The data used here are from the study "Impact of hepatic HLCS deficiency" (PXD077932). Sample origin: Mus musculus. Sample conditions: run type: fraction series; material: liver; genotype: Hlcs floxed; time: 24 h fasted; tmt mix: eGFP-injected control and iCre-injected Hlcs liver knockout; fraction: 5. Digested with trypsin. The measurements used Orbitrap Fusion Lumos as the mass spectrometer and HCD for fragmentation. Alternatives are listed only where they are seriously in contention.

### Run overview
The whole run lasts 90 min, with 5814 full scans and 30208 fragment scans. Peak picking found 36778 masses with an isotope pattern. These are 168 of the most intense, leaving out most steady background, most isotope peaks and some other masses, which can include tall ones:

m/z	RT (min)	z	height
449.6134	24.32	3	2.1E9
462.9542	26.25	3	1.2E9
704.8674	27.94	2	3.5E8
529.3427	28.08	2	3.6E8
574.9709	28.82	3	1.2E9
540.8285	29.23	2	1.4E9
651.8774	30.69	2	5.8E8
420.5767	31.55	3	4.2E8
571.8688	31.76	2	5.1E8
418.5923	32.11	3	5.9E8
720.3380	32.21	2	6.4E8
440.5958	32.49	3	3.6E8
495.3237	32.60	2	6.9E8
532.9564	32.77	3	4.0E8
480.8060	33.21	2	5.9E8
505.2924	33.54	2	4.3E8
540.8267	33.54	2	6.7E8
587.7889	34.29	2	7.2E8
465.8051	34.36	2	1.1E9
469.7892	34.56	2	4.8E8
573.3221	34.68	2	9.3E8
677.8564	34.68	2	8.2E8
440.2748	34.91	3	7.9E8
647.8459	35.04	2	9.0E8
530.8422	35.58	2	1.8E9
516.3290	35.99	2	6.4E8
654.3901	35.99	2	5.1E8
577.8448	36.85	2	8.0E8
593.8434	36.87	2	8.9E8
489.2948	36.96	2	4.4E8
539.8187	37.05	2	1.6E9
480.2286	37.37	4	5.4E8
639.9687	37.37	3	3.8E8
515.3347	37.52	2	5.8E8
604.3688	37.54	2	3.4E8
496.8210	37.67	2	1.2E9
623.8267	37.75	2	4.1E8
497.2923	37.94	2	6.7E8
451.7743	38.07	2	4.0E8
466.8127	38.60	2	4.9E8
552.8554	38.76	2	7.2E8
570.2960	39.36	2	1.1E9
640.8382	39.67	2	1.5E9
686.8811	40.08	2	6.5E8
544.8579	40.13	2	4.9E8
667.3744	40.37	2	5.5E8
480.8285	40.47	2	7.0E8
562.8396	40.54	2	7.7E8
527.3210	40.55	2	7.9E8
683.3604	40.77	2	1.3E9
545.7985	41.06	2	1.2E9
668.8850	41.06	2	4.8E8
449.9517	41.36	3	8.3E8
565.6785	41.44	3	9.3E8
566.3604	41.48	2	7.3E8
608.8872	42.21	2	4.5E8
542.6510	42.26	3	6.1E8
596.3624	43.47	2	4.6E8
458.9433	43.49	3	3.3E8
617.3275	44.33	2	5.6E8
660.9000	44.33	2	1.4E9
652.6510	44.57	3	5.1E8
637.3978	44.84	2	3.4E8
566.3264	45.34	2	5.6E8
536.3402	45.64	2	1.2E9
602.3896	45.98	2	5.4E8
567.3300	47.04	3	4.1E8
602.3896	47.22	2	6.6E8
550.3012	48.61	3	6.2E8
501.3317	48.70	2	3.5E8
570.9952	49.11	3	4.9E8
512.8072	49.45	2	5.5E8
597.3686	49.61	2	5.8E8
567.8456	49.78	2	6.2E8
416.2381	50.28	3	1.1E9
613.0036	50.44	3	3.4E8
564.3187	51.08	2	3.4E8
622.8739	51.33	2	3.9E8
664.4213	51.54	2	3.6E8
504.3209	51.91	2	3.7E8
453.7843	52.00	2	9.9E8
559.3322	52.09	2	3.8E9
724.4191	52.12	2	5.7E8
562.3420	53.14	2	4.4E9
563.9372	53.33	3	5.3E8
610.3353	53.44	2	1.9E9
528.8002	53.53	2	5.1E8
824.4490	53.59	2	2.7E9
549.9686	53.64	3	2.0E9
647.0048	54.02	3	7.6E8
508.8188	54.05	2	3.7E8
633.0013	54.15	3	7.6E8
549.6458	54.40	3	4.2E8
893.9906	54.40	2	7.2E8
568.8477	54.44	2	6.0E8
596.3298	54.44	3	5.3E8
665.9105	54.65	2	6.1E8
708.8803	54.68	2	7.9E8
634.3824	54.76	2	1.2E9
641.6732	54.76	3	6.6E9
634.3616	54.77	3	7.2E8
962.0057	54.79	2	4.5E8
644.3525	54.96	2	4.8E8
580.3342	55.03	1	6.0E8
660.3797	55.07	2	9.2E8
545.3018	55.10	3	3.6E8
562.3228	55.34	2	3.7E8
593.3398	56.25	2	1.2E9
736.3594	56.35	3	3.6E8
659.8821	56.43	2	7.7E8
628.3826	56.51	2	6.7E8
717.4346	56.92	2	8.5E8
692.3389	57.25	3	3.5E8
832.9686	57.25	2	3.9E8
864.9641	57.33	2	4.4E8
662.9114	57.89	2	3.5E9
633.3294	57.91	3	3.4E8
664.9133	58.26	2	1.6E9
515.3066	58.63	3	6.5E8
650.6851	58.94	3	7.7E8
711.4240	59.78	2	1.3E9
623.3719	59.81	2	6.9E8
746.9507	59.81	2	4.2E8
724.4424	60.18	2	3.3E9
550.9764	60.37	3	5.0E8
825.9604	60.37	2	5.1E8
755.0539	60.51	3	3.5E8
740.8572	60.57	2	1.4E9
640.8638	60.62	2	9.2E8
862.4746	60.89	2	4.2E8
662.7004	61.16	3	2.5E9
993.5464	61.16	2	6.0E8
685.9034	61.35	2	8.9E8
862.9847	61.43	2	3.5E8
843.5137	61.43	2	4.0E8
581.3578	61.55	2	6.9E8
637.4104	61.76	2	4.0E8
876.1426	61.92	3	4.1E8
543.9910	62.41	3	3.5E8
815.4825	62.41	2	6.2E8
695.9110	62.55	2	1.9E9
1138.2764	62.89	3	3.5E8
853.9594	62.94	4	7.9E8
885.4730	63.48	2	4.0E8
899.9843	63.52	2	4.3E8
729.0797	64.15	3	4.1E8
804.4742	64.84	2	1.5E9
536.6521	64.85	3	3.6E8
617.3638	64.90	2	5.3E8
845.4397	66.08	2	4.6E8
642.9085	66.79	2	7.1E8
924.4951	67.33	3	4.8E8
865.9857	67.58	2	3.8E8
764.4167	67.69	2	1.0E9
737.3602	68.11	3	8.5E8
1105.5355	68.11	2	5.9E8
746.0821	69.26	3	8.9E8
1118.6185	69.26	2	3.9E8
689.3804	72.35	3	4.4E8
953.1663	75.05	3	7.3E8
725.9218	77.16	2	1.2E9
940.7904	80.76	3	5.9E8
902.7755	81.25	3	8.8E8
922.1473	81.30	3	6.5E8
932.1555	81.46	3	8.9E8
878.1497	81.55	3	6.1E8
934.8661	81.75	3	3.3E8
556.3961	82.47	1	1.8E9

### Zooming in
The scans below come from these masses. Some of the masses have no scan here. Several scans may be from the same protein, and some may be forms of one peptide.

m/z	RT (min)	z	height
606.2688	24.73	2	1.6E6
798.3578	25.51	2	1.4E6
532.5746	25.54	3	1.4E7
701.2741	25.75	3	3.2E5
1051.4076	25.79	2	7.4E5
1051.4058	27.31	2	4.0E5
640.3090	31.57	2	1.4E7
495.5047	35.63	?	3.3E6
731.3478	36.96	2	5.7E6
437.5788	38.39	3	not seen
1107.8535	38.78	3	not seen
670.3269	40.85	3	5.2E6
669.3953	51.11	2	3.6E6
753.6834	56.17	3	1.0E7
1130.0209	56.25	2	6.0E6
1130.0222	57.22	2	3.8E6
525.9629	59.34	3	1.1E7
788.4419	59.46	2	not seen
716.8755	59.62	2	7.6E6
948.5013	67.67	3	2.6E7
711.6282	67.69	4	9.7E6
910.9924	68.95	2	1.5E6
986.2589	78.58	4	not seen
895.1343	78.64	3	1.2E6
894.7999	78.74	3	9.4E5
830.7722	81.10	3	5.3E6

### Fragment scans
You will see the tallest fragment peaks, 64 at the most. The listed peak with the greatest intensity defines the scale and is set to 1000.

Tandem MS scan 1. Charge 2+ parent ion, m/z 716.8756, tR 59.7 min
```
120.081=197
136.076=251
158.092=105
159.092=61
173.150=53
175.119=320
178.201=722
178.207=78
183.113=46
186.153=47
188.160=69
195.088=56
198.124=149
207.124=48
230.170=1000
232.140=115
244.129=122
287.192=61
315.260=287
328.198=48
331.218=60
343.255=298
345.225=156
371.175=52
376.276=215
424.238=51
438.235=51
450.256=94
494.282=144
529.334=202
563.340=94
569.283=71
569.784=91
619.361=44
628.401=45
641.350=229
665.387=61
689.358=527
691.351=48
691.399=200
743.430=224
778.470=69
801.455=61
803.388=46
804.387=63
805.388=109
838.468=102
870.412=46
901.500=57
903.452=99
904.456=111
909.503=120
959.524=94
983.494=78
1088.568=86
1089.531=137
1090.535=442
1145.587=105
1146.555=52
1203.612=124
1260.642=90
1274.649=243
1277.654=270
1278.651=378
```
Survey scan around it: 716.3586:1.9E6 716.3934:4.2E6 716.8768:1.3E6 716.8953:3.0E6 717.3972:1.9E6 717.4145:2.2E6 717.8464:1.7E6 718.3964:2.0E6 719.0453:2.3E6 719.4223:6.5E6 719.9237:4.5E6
First choice: (tmt)-GYLQFAYEGR
ID confidence: 99%
Next best: none
From: H-2 class I histocompatibility antigen, D-B alpha chain (H2-D1, P01899) (or a close relative)
Ion assignments:
230.170,tag ion
175.119,y1
136.076,imm. Y
691.399,b4
120.081,imm. F
909.503,b6
232.140,y2
158.092,y1-NH3
838.468,b5
563.340,b3
450.256,b2
983.494,y8
287.192,b1
1146.555,y9
870.412,y7

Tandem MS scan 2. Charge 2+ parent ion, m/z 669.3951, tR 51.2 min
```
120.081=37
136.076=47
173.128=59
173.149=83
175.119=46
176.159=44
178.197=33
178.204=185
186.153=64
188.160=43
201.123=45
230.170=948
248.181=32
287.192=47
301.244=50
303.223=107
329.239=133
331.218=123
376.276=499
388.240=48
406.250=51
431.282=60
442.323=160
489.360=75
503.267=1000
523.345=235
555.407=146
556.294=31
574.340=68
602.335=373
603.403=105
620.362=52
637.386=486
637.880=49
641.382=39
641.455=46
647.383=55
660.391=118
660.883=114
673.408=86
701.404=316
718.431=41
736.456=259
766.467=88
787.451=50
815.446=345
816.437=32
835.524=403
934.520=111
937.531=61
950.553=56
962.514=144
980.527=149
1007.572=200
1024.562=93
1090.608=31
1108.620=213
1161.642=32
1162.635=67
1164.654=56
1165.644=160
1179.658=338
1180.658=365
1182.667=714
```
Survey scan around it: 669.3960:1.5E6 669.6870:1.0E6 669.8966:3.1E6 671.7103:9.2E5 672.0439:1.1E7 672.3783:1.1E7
First choice: (tmt)-TGDVVNFK(tmt)
ID confidence: 99%
Next best: none
From: Integrin alpha-1 (Itga1, Q3V3R4)
Ion assignments:
503.267,b3
230.170,tag ion
376.276,y1
637.386,y3
835.524,y5
602.335,b4
815.446,b6
701.404,b5
736.456,y4
523.345,y2
1007.572,y7
962.514,b7
331.218,b1
660.391,prec-H2O^2+
660.883,prec-NH3^2+
934.520,a7
303.223,a1
673.408,a5
574.340,a4
950.553,y6
620.362,y3-NH3
787.451,a6
388.240,b2
120.081,imm. F

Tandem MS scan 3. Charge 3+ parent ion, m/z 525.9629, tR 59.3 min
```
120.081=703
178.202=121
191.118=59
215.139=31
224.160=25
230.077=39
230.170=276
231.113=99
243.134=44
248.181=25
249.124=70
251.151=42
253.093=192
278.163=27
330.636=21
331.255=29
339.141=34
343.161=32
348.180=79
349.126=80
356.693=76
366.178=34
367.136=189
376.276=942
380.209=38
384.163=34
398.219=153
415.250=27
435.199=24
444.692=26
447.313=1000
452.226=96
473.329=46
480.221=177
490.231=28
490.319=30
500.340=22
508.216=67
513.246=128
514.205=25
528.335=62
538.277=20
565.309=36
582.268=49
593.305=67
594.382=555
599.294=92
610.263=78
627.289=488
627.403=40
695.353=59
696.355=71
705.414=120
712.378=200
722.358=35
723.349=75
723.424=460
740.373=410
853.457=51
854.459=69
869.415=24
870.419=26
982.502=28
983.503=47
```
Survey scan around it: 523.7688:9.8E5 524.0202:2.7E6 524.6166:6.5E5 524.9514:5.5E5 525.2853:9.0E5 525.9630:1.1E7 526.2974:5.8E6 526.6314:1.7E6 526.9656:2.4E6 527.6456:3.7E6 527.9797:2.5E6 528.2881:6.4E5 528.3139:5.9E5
First choice: FLHDNIIEFAK(tmt)
ID confidence: 99%
Next best: none
From: Ethanolamine-phosphate phospho-lyase (Etnppl, Q8BWU8)
Ion assignments:
447.313,y2
376.276,y1
120.081,imm. F
594.382,y3
627.289,b5
723.424,y4
740.373,b6
230.170,tag ion
712.378,a6
253.093,int(HD)
367.136,int(HDN)
480.221,int(LHDN)
398.219,b3
513.246,b4
705.414,y4-H2O
599.294,a5
610.263,b5-NH3
723.349,b6-NH3
853.457,b7
243.134,int(IE)
251.151,int(LH)
230.077,int(DN)
380.209,b3-H2O
722.358,b6-H2O
366.178,int(LHD)
343.161,int(DNI)
215.139,int(IE-CO)
982.502,b8
224.160,y2^2+

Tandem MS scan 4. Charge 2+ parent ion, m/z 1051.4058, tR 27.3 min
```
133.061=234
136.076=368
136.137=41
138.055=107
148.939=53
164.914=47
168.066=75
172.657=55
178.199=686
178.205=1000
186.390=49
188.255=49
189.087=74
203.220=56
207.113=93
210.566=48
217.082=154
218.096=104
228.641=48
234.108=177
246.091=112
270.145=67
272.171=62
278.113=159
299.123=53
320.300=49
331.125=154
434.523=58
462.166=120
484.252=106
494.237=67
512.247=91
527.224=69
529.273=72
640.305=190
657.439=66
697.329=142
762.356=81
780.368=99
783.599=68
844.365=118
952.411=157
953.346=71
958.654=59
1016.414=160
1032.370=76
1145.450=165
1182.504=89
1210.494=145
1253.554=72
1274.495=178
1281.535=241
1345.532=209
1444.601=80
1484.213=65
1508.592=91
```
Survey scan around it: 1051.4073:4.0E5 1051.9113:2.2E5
First choice: LSSSHQGM(ox)GDEEAYNMDTN
ID confidence: 99%
Next best: none
From: Ubiquitin carboxyl-terminal hydrolase 4 (Usp4, P35123)
Ion assignments:
136.076,imm. Y
1281.535,b13-CH4SO
133.061,y1
1345.532,b13
640.305,b6
1274.495,b12
234.108,y2
1145.450,b11
1016.414,b10
952.411,b10-CH4SO
331.125,y3-H2O
217.082,y2-NH3
1210.494,b12-CH4SO
697.329,b7
462.166,y4-H2O
844.365,b8
484.252,a5
780.368,b8-CH4SO
1508.592,b14
512.247,b5
1444.601,b14-CH4SO
494.237,b5-H2O
270.145,b3-H2O

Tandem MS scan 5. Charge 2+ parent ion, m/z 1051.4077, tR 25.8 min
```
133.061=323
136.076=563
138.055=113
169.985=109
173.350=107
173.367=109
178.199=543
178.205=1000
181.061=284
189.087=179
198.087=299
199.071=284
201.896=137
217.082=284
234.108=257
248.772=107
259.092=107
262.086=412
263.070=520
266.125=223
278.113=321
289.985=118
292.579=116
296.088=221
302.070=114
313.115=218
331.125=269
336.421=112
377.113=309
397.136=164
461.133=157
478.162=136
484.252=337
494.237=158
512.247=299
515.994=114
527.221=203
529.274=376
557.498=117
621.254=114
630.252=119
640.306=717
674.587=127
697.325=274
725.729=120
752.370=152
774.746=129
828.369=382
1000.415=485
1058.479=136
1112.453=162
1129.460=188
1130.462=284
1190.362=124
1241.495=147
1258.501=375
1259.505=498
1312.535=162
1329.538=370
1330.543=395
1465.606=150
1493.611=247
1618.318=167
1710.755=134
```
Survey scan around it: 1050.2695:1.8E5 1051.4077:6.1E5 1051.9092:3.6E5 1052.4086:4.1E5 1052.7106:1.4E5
Same precursor as scan 4, but 2 min earlier. A modification may sit on another residue here, which would move the fragments between the two sites. The peaks in common include scan 4's b5, b6, b7, y1 and y2.
First choice: LSSSHQGMGDEEAYNM(ox)DTN
ID confidence: 99%
Next best: none
From: Ubiquitin carboxyl-terminal hydrolase 4 (Usp4, P35123)
Ion assignments:
640.306,b6
136.076,imm. Y
1259.505,b12 isotope
1000.415,b10
1330.543,b13 isotope
828.369,b8
1258.501,b12
1329.538,b13
484.252,a5
133.061,y1
377.113,int(NM(ox)D)
512.247,b5
217.082,y2-NH3
697.325,b7
331.125,y3-H2O
234.108,y2
1129.460,b11
494.237,b5-H2O
478.162,y4-H2O

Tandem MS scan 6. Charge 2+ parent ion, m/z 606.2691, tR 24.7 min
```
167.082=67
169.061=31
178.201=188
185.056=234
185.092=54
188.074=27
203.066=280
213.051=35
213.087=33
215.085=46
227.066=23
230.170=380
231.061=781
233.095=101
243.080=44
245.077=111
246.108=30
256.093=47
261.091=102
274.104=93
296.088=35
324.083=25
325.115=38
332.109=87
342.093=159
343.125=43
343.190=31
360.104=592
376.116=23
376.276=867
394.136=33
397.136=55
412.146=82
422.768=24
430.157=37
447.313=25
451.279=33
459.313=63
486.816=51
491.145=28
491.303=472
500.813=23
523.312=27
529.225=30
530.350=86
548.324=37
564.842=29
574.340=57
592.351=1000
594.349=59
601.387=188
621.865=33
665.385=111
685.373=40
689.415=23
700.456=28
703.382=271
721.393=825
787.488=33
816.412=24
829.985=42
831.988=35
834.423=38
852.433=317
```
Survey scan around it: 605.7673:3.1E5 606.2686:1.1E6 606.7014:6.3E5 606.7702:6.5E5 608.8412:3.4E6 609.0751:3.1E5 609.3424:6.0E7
First choice: DDEMETDK(tmt)
ID confidence: 99%
Next best: none
From: Proteasome activator complex subunit 2 (Psme2, P97372)
Ion assignments:
592.351,y3
376.276,y1
721.393,y4
231.061,b2
360.104,b3
491.303,y2
230.170,tag ion
852.433,y5
203.066,a2
703.382,y4-H2O
342.093,b3-H2O
245.077,int(DE)
261.091,int(EM)
233.095,int(EM-CO)
332.109,a3
574.340,y3-H2O
243.080,int(EM-H2O)
834.423,y5-H2O
213.051,b2-H2O
491.145,b4
376.116,int(DEM)
227.066,int(DE-H2O)

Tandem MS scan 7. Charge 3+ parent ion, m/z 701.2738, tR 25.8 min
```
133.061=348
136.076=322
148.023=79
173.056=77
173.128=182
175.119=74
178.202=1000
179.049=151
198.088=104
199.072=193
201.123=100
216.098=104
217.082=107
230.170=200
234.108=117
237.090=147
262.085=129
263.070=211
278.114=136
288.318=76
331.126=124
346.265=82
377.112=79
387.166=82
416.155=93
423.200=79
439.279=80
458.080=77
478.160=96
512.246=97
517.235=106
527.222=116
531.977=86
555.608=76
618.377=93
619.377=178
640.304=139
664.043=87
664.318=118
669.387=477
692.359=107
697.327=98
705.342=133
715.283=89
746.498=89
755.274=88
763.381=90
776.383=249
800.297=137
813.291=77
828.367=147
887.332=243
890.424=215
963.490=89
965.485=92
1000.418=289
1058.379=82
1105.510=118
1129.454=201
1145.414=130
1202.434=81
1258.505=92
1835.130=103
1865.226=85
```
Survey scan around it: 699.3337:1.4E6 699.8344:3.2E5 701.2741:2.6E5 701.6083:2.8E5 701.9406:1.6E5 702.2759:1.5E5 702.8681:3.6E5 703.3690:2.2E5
Same neutral mass as scan 5, in a different charge state and at about the same time. Recurring here: that scan's b6, b7, b8, b10, b11, b12, y1 and y2.
First choice: LSSSHQGMGDEEAYNM(ox)DTN
ID confidence: 99%
Next best: none
From: Ubiquitin carboxyl-terminal hydrolase 4 (Usp4, P35123)
Ion assignments:
133.061,y1
136.076,imm. Y
1000.418,b10
1129.454,b11
173.128,a2
828.367,b8
640.304,b6
331.126,y3-H2O
234.108,y2
217.082,y2-NH3
216.098,y2-H2O
201.123,b2
697.327,b7
512.246,b5
478.160,y4-H2O
1258.505,b12
755.274,y6-H2O
377.112,int(NM(ox)D)

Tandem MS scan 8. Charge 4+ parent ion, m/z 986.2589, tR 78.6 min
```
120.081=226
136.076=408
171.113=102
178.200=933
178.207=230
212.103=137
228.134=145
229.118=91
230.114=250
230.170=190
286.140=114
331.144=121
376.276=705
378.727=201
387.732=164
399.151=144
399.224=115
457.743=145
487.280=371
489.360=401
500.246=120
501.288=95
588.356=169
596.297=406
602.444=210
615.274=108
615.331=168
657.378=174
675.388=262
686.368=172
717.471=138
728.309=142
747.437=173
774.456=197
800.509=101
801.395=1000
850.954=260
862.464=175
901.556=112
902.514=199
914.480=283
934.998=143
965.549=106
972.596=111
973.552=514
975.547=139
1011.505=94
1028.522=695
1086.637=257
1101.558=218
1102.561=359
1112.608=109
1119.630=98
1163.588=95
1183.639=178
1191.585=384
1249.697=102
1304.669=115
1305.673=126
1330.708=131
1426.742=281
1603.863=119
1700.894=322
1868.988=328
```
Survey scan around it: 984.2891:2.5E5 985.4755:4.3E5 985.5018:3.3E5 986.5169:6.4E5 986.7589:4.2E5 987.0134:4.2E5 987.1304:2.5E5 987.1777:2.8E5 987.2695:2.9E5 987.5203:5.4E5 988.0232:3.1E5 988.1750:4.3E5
First choice: (tmt)-EAANADINYIGLDGSIGC(cam)LVNGAGLAM(ox)ATM(ox)DIIK(tmt)
ID confidence: 90%
Next best: none
From: Succinate--CoA ligase [ADP-forming] subunit beta, mitochondrial (Sucla2, Q9Z2I9)
Ion assignments:
801.395,b6
376.276,y1
1028.522,b8
136.076,imm. Y
489.360,y2
1191.585,b9
914.480,b7
602.444,y3
230.170,tag ion
686.368,b5
615.331,b4
717.471,y4
1305.673,b10 isotope
331.144,int(IGC(cam))
399.224,int(IGLD)
1304.669,b10
286.140,int(GLD)
901.556,y6-CH4SO
972.596,y7-CH4SO
965.549,y6
800.509,y5-CH4SO
1119.630,y8-CH4SO
1163.588,a9
501.288,b3

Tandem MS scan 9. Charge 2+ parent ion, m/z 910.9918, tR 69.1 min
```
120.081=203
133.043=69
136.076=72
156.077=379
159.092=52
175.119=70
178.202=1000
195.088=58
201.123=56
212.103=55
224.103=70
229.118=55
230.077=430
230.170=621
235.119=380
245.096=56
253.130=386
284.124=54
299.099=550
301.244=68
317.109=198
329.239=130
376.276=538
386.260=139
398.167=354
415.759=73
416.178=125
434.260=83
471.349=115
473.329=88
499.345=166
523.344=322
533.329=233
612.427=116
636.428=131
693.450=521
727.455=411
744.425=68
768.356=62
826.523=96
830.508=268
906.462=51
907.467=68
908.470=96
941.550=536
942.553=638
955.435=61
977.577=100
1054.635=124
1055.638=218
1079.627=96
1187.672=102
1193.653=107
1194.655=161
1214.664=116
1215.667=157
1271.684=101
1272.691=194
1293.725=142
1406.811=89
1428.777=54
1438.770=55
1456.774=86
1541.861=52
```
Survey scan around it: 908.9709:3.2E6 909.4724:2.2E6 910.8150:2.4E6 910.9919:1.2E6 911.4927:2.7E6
First choice: NDSVIVDTFHGLFK(tmt)
ID confidence: 99%
Next best: none
From: Ubiquitin carboxyl-terminal hydrolase 4 (Usp4, P35123) (or a close relative)
Ion assignments:
230.170,tag ion
299.099,b3-H2O
376.276,y1
693.450,y4
230.077,b2
398.167,b4-H2O
523.344,y2
830.508,y5
120.081,imm. F
317.109,b3
636.428,y3
416.178,b4
1193.653,y8
977.577,y6
744.425,y11-NH3^2+

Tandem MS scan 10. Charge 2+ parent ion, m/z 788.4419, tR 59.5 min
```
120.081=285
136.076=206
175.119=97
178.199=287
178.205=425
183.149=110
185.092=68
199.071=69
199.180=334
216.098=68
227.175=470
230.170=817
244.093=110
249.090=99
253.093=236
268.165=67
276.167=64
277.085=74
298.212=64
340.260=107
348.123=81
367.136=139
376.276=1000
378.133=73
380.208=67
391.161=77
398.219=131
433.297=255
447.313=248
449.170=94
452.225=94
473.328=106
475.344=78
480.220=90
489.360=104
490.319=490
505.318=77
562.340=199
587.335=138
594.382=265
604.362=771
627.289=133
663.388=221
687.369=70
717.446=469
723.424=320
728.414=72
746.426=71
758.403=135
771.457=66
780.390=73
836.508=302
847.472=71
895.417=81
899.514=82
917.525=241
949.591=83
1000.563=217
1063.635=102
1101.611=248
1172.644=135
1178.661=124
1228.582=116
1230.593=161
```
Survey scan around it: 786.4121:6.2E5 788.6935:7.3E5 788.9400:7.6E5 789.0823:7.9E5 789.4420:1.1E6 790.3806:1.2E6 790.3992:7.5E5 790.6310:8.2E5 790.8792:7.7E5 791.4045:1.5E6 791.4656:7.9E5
The same neutral mass as scan 3, in a different charge state and at about the same time. Shared peaks include that scan's b3, b5, y1, y2, y3 and y4.
First choice: FLHDNIIEFAK(tmt)
ID confidence: 99%
Next best: none
From: Ethanolamine-phosphate phospho-lyase (Etnppl, Q8BWU8)
Ion assignments:
376.276,y1
230.170,tag ion
723.424,y4
836.508,y5
120.081,imm. F
594.382,y3
447.313,y2
367.136,int(HDN)
627.289,b5
398.219,b3
1178.661,y8
1063.635,y7
480.220,int(LHDN)
949.591,y6
380.208,b3-H2O

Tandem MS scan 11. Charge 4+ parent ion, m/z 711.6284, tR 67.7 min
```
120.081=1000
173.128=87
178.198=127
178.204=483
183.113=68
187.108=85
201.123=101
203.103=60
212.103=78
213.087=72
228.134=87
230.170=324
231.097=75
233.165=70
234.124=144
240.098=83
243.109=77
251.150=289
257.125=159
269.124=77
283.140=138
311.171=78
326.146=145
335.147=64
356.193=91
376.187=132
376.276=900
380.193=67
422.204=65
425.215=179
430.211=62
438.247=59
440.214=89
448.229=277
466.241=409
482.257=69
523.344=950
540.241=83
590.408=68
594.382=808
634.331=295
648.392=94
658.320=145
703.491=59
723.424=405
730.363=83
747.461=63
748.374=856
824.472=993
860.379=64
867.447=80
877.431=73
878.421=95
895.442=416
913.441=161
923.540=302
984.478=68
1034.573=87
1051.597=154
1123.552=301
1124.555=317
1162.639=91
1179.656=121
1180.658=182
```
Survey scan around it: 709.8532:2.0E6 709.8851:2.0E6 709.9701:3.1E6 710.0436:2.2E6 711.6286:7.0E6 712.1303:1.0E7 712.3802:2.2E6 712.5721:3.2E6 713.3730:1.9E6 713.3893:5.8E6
First choice: LHGGTPANFLDVGGGATVQQVTEAFK(tmt)
ID confidence: 99%
Next best: none
From: Succinate--CoA ligase [ADP-forming] subunit beta, mitochondrial (Sucla2, Q9Z2I9)
Ion assignments:
120.081,imm. F
824.472,y5
523.344,y2
376.276,y1
748.374,b8
594.382,y3
895.442,b9
466.241,b5
723.424,y4
230.170,tag ion
1124.555,b11 isotope
923.540,y6
1123.552,b11
634.331,b7
251.150,b2
448.229,b9^2+
257.125,int(QQ)
1051.597,y7
658.320,int(PANFLD)
283.140,int(PAN)
376.187,int(FLD)
1179.656,y8
201.123,int(TV)
878.421,b9-NH3
356.193,int(VQQ)
1162.639,y8-NH3
1034.573,y7-NH3
228.134,int(VQ)
173.128,int(TV-CO)
730.363,b8-H2O
867.447,a9
243.109,int(GGGA)
231.097,int(TE)
877.431,b9-H2O
213.087,int(TE-H2O)
183.113,int(TV-H2O)
430.211,int(PANF)
203.103,int(TE-CO)
438.247,a5

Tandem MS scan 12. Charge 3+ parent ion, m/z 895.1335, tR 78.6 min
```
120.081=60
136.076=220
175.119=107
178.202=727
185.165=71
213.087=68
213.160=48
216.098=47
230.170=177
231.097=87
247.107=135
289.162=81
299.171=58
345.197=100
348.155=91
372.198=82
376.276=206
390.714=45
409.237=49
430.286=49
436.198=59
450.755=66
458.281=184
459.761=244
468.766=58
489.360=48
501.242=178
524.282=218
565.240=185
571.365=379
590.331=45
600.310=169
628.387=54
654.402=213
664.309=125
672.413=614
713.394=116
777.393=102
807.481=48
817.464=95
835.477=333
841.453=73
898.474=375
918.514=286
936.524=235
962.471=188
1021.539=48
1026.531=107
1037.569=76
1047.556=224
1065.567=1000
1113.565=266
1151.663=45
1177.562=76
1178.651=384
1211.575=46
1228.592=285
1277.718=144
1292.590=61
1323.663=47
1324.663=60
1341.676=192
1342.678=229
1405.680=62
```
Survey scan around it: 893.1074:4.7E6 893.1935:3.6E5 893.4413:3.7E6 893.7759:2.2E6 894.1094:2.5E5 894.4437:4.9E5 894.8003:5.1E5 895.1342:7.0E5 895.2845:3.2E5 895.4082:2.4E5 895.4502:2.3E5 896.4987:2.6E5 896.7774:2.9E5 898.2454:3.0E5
First choice: (tmt)-DILTYTELVLDSQGQLVEM(ox)NR with an M+1 precursor
ID confidence: 99%
Next best: none
From: Acetyl-CoA carboxylase 2 (Acacb, E9Q4Z2)
Ion assignments:
1065.567,b7
672.413,b4
1178.651,b8
571.365,b3
898.474,y8-CH4SO
835.477,b5
918.514,b6-H2O
1228.592,y11-CH4SO
1113.565,y10-CH4SO
936.524,b6
1342.678,y12-CH4SO isotope
1047.556,b7-H2O
136.076,imm. Y
654.402,b4-H2O
1341.676,y12-CH4SO
962.471,y8
565.240,y4
458.281,b2
501.242,y4-CH4SO
230.170,tag ion
600.310,y5-CH4SO
1277.718,b9
664.309,y5
713.394,y6-CH4SO
175.119,y1
1026.531,y9-CH4SO
777.393,y6
345.197,b1
817.464,b5-H2O
231.097,int(TE)
372.198,y3-CH4SO
289.162,y2
1037.569,a7
1177.562,y10
841.453,y7-CH4SO
185.165,int(LV-CO)
213.087,int(TE-H2O)
1405.680,y12
1292.590,y11
436.198,y3
299.171,int(GQL)
430.286,a2
213.160,int(LV)
807.481,a5
216.098,int(SQ)

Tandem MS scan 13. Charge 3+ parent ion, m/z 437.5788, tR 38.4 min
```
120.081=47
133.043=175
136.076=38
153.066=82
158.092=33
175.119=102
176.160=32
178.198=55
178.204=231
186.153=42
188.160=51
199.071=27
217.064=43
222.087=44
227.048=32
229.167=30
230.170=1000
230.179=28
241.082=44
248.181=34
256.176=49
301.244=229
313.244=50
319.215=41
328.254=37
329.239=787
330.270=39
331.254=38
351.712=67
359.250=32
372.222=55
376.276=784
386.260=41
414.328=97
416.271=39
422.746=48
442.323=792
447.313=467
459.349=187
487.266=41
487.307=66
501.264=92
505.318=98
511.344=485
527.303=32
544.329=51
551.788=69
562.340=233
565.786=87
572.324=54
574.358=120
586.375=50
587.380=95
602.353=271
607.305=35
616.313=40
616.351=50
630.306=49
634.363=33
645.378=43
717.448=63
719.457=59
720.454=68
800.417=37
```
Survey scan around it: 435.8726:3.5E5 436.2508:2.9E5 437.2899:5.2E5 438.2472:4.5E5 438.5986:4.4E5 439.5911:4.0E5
First choice: (tmt)-VLC(cam)M(ox)DAK(tmt)
ID confidence: 99%
Next best: none
From: Succinate--CoA ligase [ADP-forming] subunit beta, mitochondrial (Sucla2, Q9Z2I9)
Ion assignments:
230.170,tag ion
442.323,b2
329.239,b1
376.276,y1
447.313,y2
602.353,b3
562.340,y3
301.244,a1
133.043,imm. C(cam)
574.358,a3
414.328,a2
544.329,y3-H2O
645.378,y4-CH4SO
800.417,b5-CH4SO
359.250,y1-NH3

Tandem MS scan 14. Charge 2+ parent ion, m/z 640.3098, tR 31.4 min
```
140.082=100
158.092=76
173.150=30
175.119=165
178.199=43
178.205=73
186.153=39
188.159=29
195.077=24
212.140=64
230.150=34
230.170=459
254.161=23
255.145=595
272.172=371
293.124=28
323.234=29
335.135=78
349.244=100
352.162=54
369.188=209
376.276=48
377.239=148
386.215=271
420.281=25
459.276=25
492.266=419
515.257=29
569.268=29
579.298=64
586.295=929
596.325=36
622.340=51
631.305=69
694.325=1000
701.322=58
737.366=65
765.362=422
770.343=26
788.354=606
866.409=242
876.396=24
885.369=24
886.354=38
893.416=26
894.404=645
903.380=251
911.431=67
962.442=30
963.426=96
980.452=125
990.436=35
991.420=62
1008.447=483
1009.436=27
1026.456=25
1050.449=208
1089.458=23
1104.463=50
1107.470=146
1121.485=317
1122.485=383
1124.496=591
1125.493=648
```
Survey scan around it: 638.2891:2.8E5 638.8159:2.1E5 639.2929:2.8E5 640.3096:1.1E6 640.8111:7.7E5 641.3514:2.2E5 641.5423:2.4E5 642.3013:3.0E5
First choice: (tmt)-FDSDAENPR
ID confidence: 99%
Next best: none
From: H-2 class I histocompatibility antigen, D-B alpha chain (H2-D1, P01899) (or a close relative)
Ion assignments:
694.325,b4
586.295,y5
894.404,b6
788.354,y7
255.145,y2-NH3
1008.447,b7
230.170,tag ion
765.362,b5
492.266,b2
272.172,y2
386.215,y3
903.380,y8
866.409,a6
369.188,y3-NH3
175.119,y1
377.239,b1
980.452,a7
349.244,a1
158.092,y1-NH3
631.305,prec-H2O^2+
737.366,a5
579.298,b3
991.420,b7-NH3
701.322,y6
886.354,y8-NH3
990.436,b7-H2O
515.257,y4
569.268,y5-NH3
770.343,y7-H2O
885.369,y8-H2O
876.396,b6-H2O
254.161,y2-H2O

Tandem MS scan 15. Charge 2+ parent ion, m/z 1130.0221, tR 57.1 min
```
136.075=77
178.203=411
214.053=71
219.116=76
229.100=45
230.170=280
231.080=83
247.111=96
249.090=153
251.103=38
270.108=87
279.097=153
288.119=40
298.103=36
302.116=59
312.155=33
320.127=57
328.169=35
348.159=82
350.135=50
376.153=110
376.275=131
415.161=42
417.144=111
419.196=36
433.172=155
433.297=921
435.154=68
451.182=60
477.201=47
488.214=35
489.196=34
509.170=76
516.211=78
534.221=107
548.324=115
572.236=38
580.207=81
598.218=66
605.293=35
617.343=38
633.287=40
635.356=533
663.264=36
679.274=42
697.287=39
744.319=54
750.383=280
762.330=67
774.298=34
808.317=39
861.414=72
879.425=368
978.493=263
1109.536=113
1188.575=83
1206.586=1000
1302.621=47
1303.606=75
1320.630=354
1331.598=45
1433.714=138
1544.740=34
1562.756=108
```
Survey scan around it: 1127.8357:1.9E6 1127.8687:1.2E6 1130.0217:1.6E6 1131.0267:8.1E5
First choice: YDATM(ox)VEINPMVEDSDGK(tmt)
ID confidence: 99%
Next best: none
From: Succinate--CoA ligase [ADP-forming] subunit beta, mitochondrial (Sucla2, Q9Z2I9)
Ion assignments:
1206.586,y9
433.297,y2
635.356,y4
879.425,y6
1320.630,y10
230.170,tag ion
750.383,y5
978.493,y7
433.172,b4-H2O
279.097,b2
249.090,int(TM(ox))
1433.714,y11
376.275,y1
548.324,y3
1109.536,y8
376.153,int(M(ox)VE)
1562.756,y12
534.221,b5-CH4SO
247.111,int(M(ox)V)
270.108,int(DAT-H2O)
231.080,int(TM(ox)-H2O)
1188.575,y9-H2O
348.159,int(TM(ox)V)
580.207,b5-H2O
136.075,imm. Y
219.116,int(M(ox)V-CO)
1303.606,y10-NH3
861.414,y6-H2O
435.154,int(DATM(ox))
762.330,b7-CH4SO
598.218,b5
451.182,b4
302.116,int(ATM(ox)-H2O)
320.127,int(ATM(ox))
350.135,b3
477.201,int(TM(ox)VE)
1302.621,y10-H2O
229.100,int(PM)
679.274,b6-H2O
633.287,b6-CH4SO
288.119,int(DAT)
808.317,b7-H2O
697.287,b6
572.236,int(PMVED)
617.343,y4-H2O
251.103,a2
419.196,int(ATM(ox)V)
328.169,int(PMV)
1544.740,y12-H2O

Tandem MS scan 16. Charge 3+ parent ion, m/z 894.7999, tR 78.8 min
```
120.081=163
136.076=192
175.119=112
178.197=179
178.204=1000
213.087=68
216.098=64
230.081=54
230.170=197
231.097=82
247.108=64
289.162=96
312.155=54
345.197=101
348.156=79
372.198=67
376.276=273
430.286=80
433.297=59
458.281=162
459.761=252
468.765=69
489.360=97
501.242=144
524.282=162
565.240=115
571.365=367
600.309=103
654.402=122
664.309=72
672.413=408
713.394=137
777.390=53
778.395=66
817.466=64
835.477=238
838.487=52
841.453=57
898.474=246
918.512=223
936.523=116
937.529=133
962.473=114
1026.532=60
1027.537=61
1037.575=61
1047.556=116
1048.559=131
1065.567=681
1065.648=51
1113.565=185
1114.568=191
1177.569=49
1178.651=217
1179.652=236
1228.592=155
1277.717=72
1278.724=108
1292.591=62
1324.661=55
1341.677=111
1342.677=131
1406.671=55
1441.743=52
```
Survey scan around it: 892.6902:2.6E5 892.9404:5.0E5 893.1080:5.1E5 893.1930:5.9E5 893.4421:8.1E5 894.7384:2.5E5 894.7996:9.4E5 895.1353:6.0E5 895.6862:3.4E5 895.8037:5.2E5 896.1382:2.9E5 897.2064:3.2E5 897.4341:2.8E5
First choice: (tmt)-DILTYTELVLDSQGQLVEM(ox)NR
ID confidence: 99%
Next best: none
From: Acetyl-CoA carboxylase 2 (Acacb, E9Q4Z2)
Ion assignments:
1065.567,b7
672.413,b4
571.365,b3
898.474,y8-CH4SO
835.477,b5
1179.652,b8 isotope
918.512,b6-H2O
1178.651,b8
230.170,tag ion
136.076,imm. Y
1114.568,y10-CH4SO isotope
1113.565,y10-CH4SO
458.281,b2
1228.592,y11-CH4SO
501.242,y4-CH4SO
713.394,y6-CH4SO
937.529,b6 isotope
1048.559,b7-H2O isotope
1342.677,y12-CH4SO isotope
654.402,b4-H2O
1047.556,b7-H2O
936.523,b6
565.240,y4
962.473,y8
175.119,y1
1341.677,y12-CH4SO
1278.724,b9 isotope
600.309,y5-CH4SO
345.197,b1
289.162,y2
231.097,int(TE)
430.286,a2
664.309,y5
1277.717,b9
213.087,int(TE-H2O)
372.198,y3-CH4SO
216.098,int(SQ)
817.466,b5-H2O
1292.591,y11
1027.537,y9-CH4SO isotope
1037.575,a7
1026.532,y9-CH4SO
841.453,y7-CH4SO
777.390,y6
1177.569,y10

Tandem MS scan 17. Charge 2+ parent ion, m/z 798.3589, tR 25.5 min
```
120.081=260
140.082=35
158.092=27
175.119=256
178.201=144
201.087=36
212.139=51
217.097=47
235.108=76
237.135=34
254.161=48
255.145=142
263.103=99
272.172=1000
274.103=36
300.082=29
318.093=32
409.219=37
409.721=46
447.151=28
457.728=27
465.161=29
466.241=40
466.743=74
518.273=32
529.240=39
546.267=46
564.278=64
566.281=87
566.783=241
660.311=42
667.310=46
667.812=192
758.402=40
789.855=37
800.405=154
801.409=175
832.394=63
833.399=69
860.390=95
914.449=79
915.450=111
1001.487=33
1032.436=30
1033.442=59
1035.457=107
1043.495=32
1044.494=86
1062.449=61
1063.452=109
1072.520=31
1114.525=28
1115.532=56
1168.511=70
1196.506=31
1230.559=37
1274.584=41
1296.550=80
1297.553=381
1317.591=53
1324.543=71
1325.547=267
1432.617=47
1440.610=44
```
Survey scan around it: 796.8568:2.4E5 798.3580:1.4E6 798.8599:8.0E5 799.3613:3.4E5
Against scan 14, this peptide measures about 316.10 Da heavier. The peaks in common include scan 14's y1 and y2. Moved by the same mass: that scan's b7 to 1324.543 (b11 here).
First choice: FDSDAENPRYEPR
ID confidence: 99%
Next best: none
From: H-2 class I histocompatibility antigen, D-B alpha chain (H2-D1, P01899) (or a close relative)
Ion assignments:
272.172,y2
120.081,imm. F
175.119,y1
800.405,y6-NH3
255.145,y2-NH3
263.103,b2
566.281,y9^2+
1296.550,a11
914.449,y7-NH3
235.108,a2
1324.543,b11
564.278,y4
254.161,y2-H2O
546.267,y4-H2O
667.310,y11^2+
466.241,y7^2+
409.219,y6^2+
274.103,int(SDA)
201.087,int(AE)
1043.495,y8-NH3
318.093,int(DSD)
1032.436,b9
300.082,int(DSD-H2O)
465.161,b4
447.151,b4-H2O
1114.525,y9-NH3
457.728,y7-NH3^2+
158.092,y1-NH3

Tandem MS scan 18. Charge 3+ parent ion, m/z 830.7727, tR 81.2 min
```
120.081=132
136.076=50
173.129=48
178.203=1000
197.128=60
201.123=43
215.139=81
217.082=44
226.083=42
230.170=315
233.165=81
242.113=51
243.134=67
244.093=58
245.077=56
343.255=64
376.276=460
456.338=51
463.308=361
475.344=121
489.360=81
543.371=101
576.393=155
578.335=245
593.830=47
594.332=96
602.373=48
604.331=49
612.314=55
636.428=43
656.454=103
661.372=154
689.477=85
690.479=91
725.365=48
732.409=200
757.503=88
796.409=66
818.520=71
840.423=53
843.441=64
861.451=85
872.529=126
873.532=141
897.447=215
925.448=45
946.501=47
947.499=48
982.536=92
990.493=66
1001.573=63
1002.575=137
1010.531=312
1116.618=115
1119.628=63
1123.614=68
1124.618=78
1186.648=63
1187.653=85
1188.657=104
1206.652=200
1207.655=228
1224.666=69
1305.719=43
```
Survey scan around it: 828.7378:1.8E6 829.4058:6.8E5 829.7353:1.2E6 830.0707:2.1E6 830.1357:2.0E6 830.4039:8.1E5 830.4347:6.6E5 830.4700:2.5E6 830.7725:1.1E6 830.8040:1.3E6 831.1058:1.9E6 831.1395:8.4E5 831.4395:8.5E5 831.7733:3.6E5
First choice: FLVDHLDGILTVLEEAM(ox)DSK(tmt)
ID confidence: 99%
Next best: none
From: Ethanolamine-phosphate phospho-lyase (Etnppl, Q8BWU8)
Ion assignments:
376.276,y1
463.308,y2
230.170,tag ion
1010.531,b9
578.335,y3
1207.655,b11-H2O isotope
897.447,b8
1206.652,b11-H2O
732.409,y5-CH4SO
661.372,y4-CH4SO
120.081,imm. F
982.536,a9
861.451,y6-CH4SO
233.165,a2
1124.618,b10 isotope
1224.666,b11
1123.614,b10
990.493,y7-CH4SO
796.409,y5
612.314,b5
840.423,b7
725.365,y4
925.448,y6
1305.719,b12-H2O

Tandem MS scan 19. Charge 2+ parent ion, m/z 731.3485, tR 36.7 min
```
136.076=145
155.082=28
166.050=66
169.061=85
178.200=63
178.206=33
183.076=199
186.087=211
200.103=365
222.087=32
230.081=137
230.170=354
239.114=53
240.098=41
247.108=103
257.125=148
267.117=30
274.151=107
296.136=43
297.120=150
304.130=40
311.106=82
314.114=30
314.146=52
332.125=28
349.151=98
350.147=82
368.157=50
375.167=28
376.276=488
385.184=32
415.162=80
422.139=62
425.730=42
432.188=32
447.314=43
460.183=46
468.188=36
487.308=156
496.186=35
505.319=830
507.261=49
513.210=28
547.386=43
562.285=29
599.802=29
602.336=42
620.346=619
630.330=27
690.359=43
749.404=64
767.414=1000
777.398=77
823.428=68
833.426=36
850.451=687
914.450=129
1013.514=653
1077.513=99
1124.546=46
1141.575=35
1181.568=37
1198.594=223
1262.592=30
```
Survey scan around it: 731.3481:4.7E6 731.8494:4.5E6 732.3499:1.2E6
First choice: AQGQYM(ox)FDEK(tmt)
ID confidence: 99%
Next best: none
From: Ethanolamine-phosphate phospho-lyase (Etnppl, Q8BWU8)
Ion assignments:
767.414,y4
505.319,y2
850.451,y5-CH4SO
1013.514,y6-CH4SO
620.346,y3
376.276,y1
200.103,b2
230.170,tag ion
1198.594,y8-CH4SO
186.087,int(QG)
183.076,b2-NH3
487.308,y2-H2O
257.125,b3
136.076,imm. Y
914.450,y5
1077.513,y6
349.151,int(GQY)
311.106,int(YM(ox))
749.404,y4-H2O
239.114,b3-H2O
314.146,int(QGQ)
368.157,b4-NH3
602.336,y3-H2O
240.098,b3-NH3
496.186,int(GQYM(ox))
1141.575,y7-CH4SO
385.184,b4
1262.592,y8

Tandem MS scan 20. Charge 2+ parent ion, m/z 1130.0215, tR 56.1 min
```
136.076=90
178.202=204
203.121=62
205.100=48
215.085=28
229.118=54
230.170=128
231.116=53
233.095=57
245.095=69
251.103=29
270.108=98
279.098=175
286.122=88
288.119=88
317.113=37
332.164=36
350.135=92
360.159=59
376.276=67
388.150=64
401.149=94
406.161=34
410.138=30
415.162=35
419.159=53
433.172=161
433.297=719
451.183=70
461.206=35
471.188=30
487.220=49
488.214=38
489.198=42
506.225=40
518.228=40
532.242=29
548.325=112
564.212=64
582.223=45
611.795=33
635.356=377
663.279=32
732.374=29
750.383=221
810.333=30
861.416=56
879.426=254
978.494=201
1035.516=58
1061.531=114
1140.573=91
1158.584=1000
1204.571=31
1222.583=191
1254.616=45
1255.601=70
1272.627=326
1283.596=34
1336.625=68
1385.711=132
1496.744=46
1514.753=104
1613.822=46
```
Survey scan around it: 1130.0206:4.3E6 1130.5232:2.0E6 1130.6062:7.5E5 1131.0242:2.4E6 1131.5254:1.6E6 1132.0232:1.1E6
The same precursor as scan 15. A modification may sit on another residue here, which would move the fragments between the two sites. The peaks in common include that scan's b4, y1, y2, y3, y4, y5, y6 and y7.
First choice: YDATMVEINPM(ox)VEDSDGK(tmt)
ID confidence: 95%
Next best: none
From: Succinate--CoA ligase [ADP-forming] subunit beta, mitochondrial (Sucla2, Q9Z2I9)
Ion assignments:
1158.584,y9-CH4SO
433.297,y2
635.356,y4
1272.627,y10-CH4SO
879.426,y6
750.383,y5
978.494,y7
1222.583,y9
279.098,b2
433.172,b4-H2O
1385.711,y11-CH4SO
230.170,tag ion
1061.531,y8-CH4SO
548.325,y3
1514.753,y12-CH4SO
270.108,int(DAT-H2O)
350.135,b3
136.076,imm. Y
288.119,int(DAT)
451.183,b4
245.095,int(PM(ox))
1336.625,y10
376.276,y1
564.212,b5-H2O
203.121,int(MV-CO)
360.159,int(MVE)
233.095,int(TM)
861.416,y6-H2O
229.118,int(VE)
419.159,int(DATM)
231.116,int(MV)
205.100,int(TM-CO)
1613.822,y13-CH4SO
582.223,b5
332.164,int(TMV)
461.206,int(TMVE)
611.795,y9^2+
663.279,b6-H2O
1204.571,y9-H2O
810.333,b7
732.374,y5-H2O
251.103,a2
215.085,int(TM-H2O)

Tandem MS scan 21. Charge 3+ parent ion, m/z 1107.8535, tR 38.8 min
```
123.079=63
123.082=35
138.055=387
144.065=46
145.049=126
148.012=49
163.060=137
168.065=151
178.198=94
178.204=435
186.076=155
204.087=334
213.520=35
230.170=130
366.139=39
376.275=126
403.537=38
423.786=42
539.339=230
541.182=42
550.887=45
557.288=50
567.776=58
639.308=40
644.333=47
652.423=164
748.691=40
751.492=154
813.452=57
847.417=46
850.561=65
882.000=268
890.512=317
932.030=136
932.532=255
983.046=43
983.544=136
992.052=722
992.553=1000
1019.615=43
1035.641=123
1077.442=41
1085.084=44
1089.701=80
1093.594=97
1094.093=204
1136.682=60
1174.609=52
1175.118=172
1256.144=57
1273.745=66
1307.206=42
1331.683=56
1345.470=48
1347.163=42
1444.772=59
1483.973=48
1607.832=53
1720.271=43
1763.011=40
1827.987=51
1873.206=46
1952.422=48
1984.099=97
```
First choice: (tmt)-YN(HexNAc2Hex7)HTGQVVIYK(tmt) with an M+1 precursor
ID confidence: 90%
Next best: none
From: Integrin alpha-1 (Itga1, Q3V3R4)
Ion assignments:
992.553,Y1^2+ isotope
992.052,Y1^2+
138.055,HexNAc fragment oxonium
204.087,HexNAc oxonium
890.512,Y0^2+
539.339,y2
1094.093,Y2^2+ isotope
1175.118,Y3^2+ isotope
652.423,y3
186.076,HexNAc-H2O oxonium
751.492,y4
168.065,HexNAc-2H2O oxonium
230.170,tag ion
376.275,y1
1035.641,y7
1093.594,Y2^2+
1273.745,y9
850.561,y5
1136.682,y8
1174.609,Y3^2+
644.333,b3
144.065,HexNAc fragment oxonium
366.139,HexHexNAc oxonium

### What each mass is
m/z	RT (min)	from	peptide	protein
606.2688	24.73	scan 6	DDEMETDK(tmt)	Psme2
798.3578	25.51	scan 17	FDSDAENPRYEPR	H2-D1 (or a close relative)
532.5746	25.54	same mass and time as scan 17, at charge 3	FDSDAENPRYEPR	H2-D1 (or a close relative)
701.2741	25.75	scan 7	LSSSHQGMGDEEAYNM(ox)DTN	Usp4
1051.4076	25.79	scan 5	LSSSHQGMGDEEAYNM(ox)DTN	Usp4
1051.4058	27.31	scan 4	LSSSHQGM(ox)GDEEAYNMDTN	Usp4
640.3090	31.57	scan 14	(tmt)-FDSDAENPR	H2-D1 (or a close relative)
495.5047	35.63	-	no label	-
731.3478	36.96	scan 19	AQGQYM(ox)FDEK(tmt)	Etnppl
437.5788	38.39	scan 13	(tmt)-VLC(cam)M(ox)DAK(tmt)	Sucla2
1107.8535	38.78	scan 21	(tmt)-YN(HexNAc2Hex7)HTGQVVIYK(tmt) with an M+1 precursor	Itga1
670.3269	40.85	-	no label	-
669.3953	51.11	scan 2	(tmt)-TGDVVNFK(tmt)	Itga1
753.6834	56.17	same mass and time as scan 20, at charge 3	YDATMVEINPM(ox)VEDSDGK(tmt)	Sucla2
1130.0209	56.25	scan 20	YDATMVEINPM(ox)VEDSDGK(tmt)	Sucla2
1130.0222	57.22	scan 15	YDATM(ox)VEINPMVEDSDGK(tmt)	Sucla2
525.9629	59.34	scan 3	FLHDNIIEFAK(tmt)	Etnppl
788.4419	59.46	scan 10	FLHDNIIEFAK(tmt)	Etnppl
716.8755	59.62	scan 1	(tmt)-GYLQFAYEGR	H2-D1 (or a close relative)
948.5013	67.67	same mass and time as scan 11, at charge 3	LHGGTPANFLDVGGGATVQQVTEAFK(tmt)	Sucla2
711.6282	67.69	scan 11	LHGGTPANFLDVGGGATVQQVTEAFK(tmt)	Sucla2
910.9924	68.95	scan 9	NDSVIVDTFHGLFK(tmt)	Usp4 (or a close relative)
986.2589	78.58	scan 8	(tmt)-EAANADINYIGLDGSIGC(cam)LVNGAGLAM(ox)ATM(ox)DIIK(tmt)	Sucla2
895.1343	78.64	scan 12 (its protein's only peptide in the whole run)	(tmt)-DILTYTELVLDSQGQLVEM(ox)NR with an M+1 precursor	Acacb (rests on one peptide)
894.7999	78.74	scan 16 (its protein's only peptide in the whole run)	(tmt)-DILTYTELVLDSQGQLVEM(ox)NR	Acacb (rests on one peptide)
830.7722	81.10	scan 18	FLVDHLDGILTVLEEAM(ox)DSK(tmt)	Etnppl

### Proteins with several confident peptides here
- Scans 1, 14 and 17: 3 peptides of H-2 class I histocompatibility antigen, D-B alpha chain (H2-D1, P01899). These scans cover residues 60-72 and 136-145 of its 362 residues. Each could also come from a close relative.
- Scans 2 and 21: 2 peptides of Integrin alpha-1 (Itga1, Q3V3R4). These scans cover residues 458-468 and 894-901 of its 1179 residues.
- Scans 3, 10, 18 and 19: 3 peptides of Ethanolamine-phosphate phospho-lyase (Etnppl, Q8BWU8). These scans cover residues 36-45, 83-93 and 424-443 of its 499 residues.
- Scans 4, 5, 7 and 9: 2 peptides of Ubiquitin carboxyl-terminal hydrolase 4 (Usp4, P35123). These scans cover residues 443-456 and 944-962 of its 962 residues. 1 of the peptides could also come from a close relative.
- Scans 8, 11, 13, 15 and 20: 4 peptides of Succinate--CoA ligase [ADP-forming] subunit beta, mitochondrial (Sucla2, Q9Z2I9). These scans cover residues 250-274 and 303-362 of its 463 residues.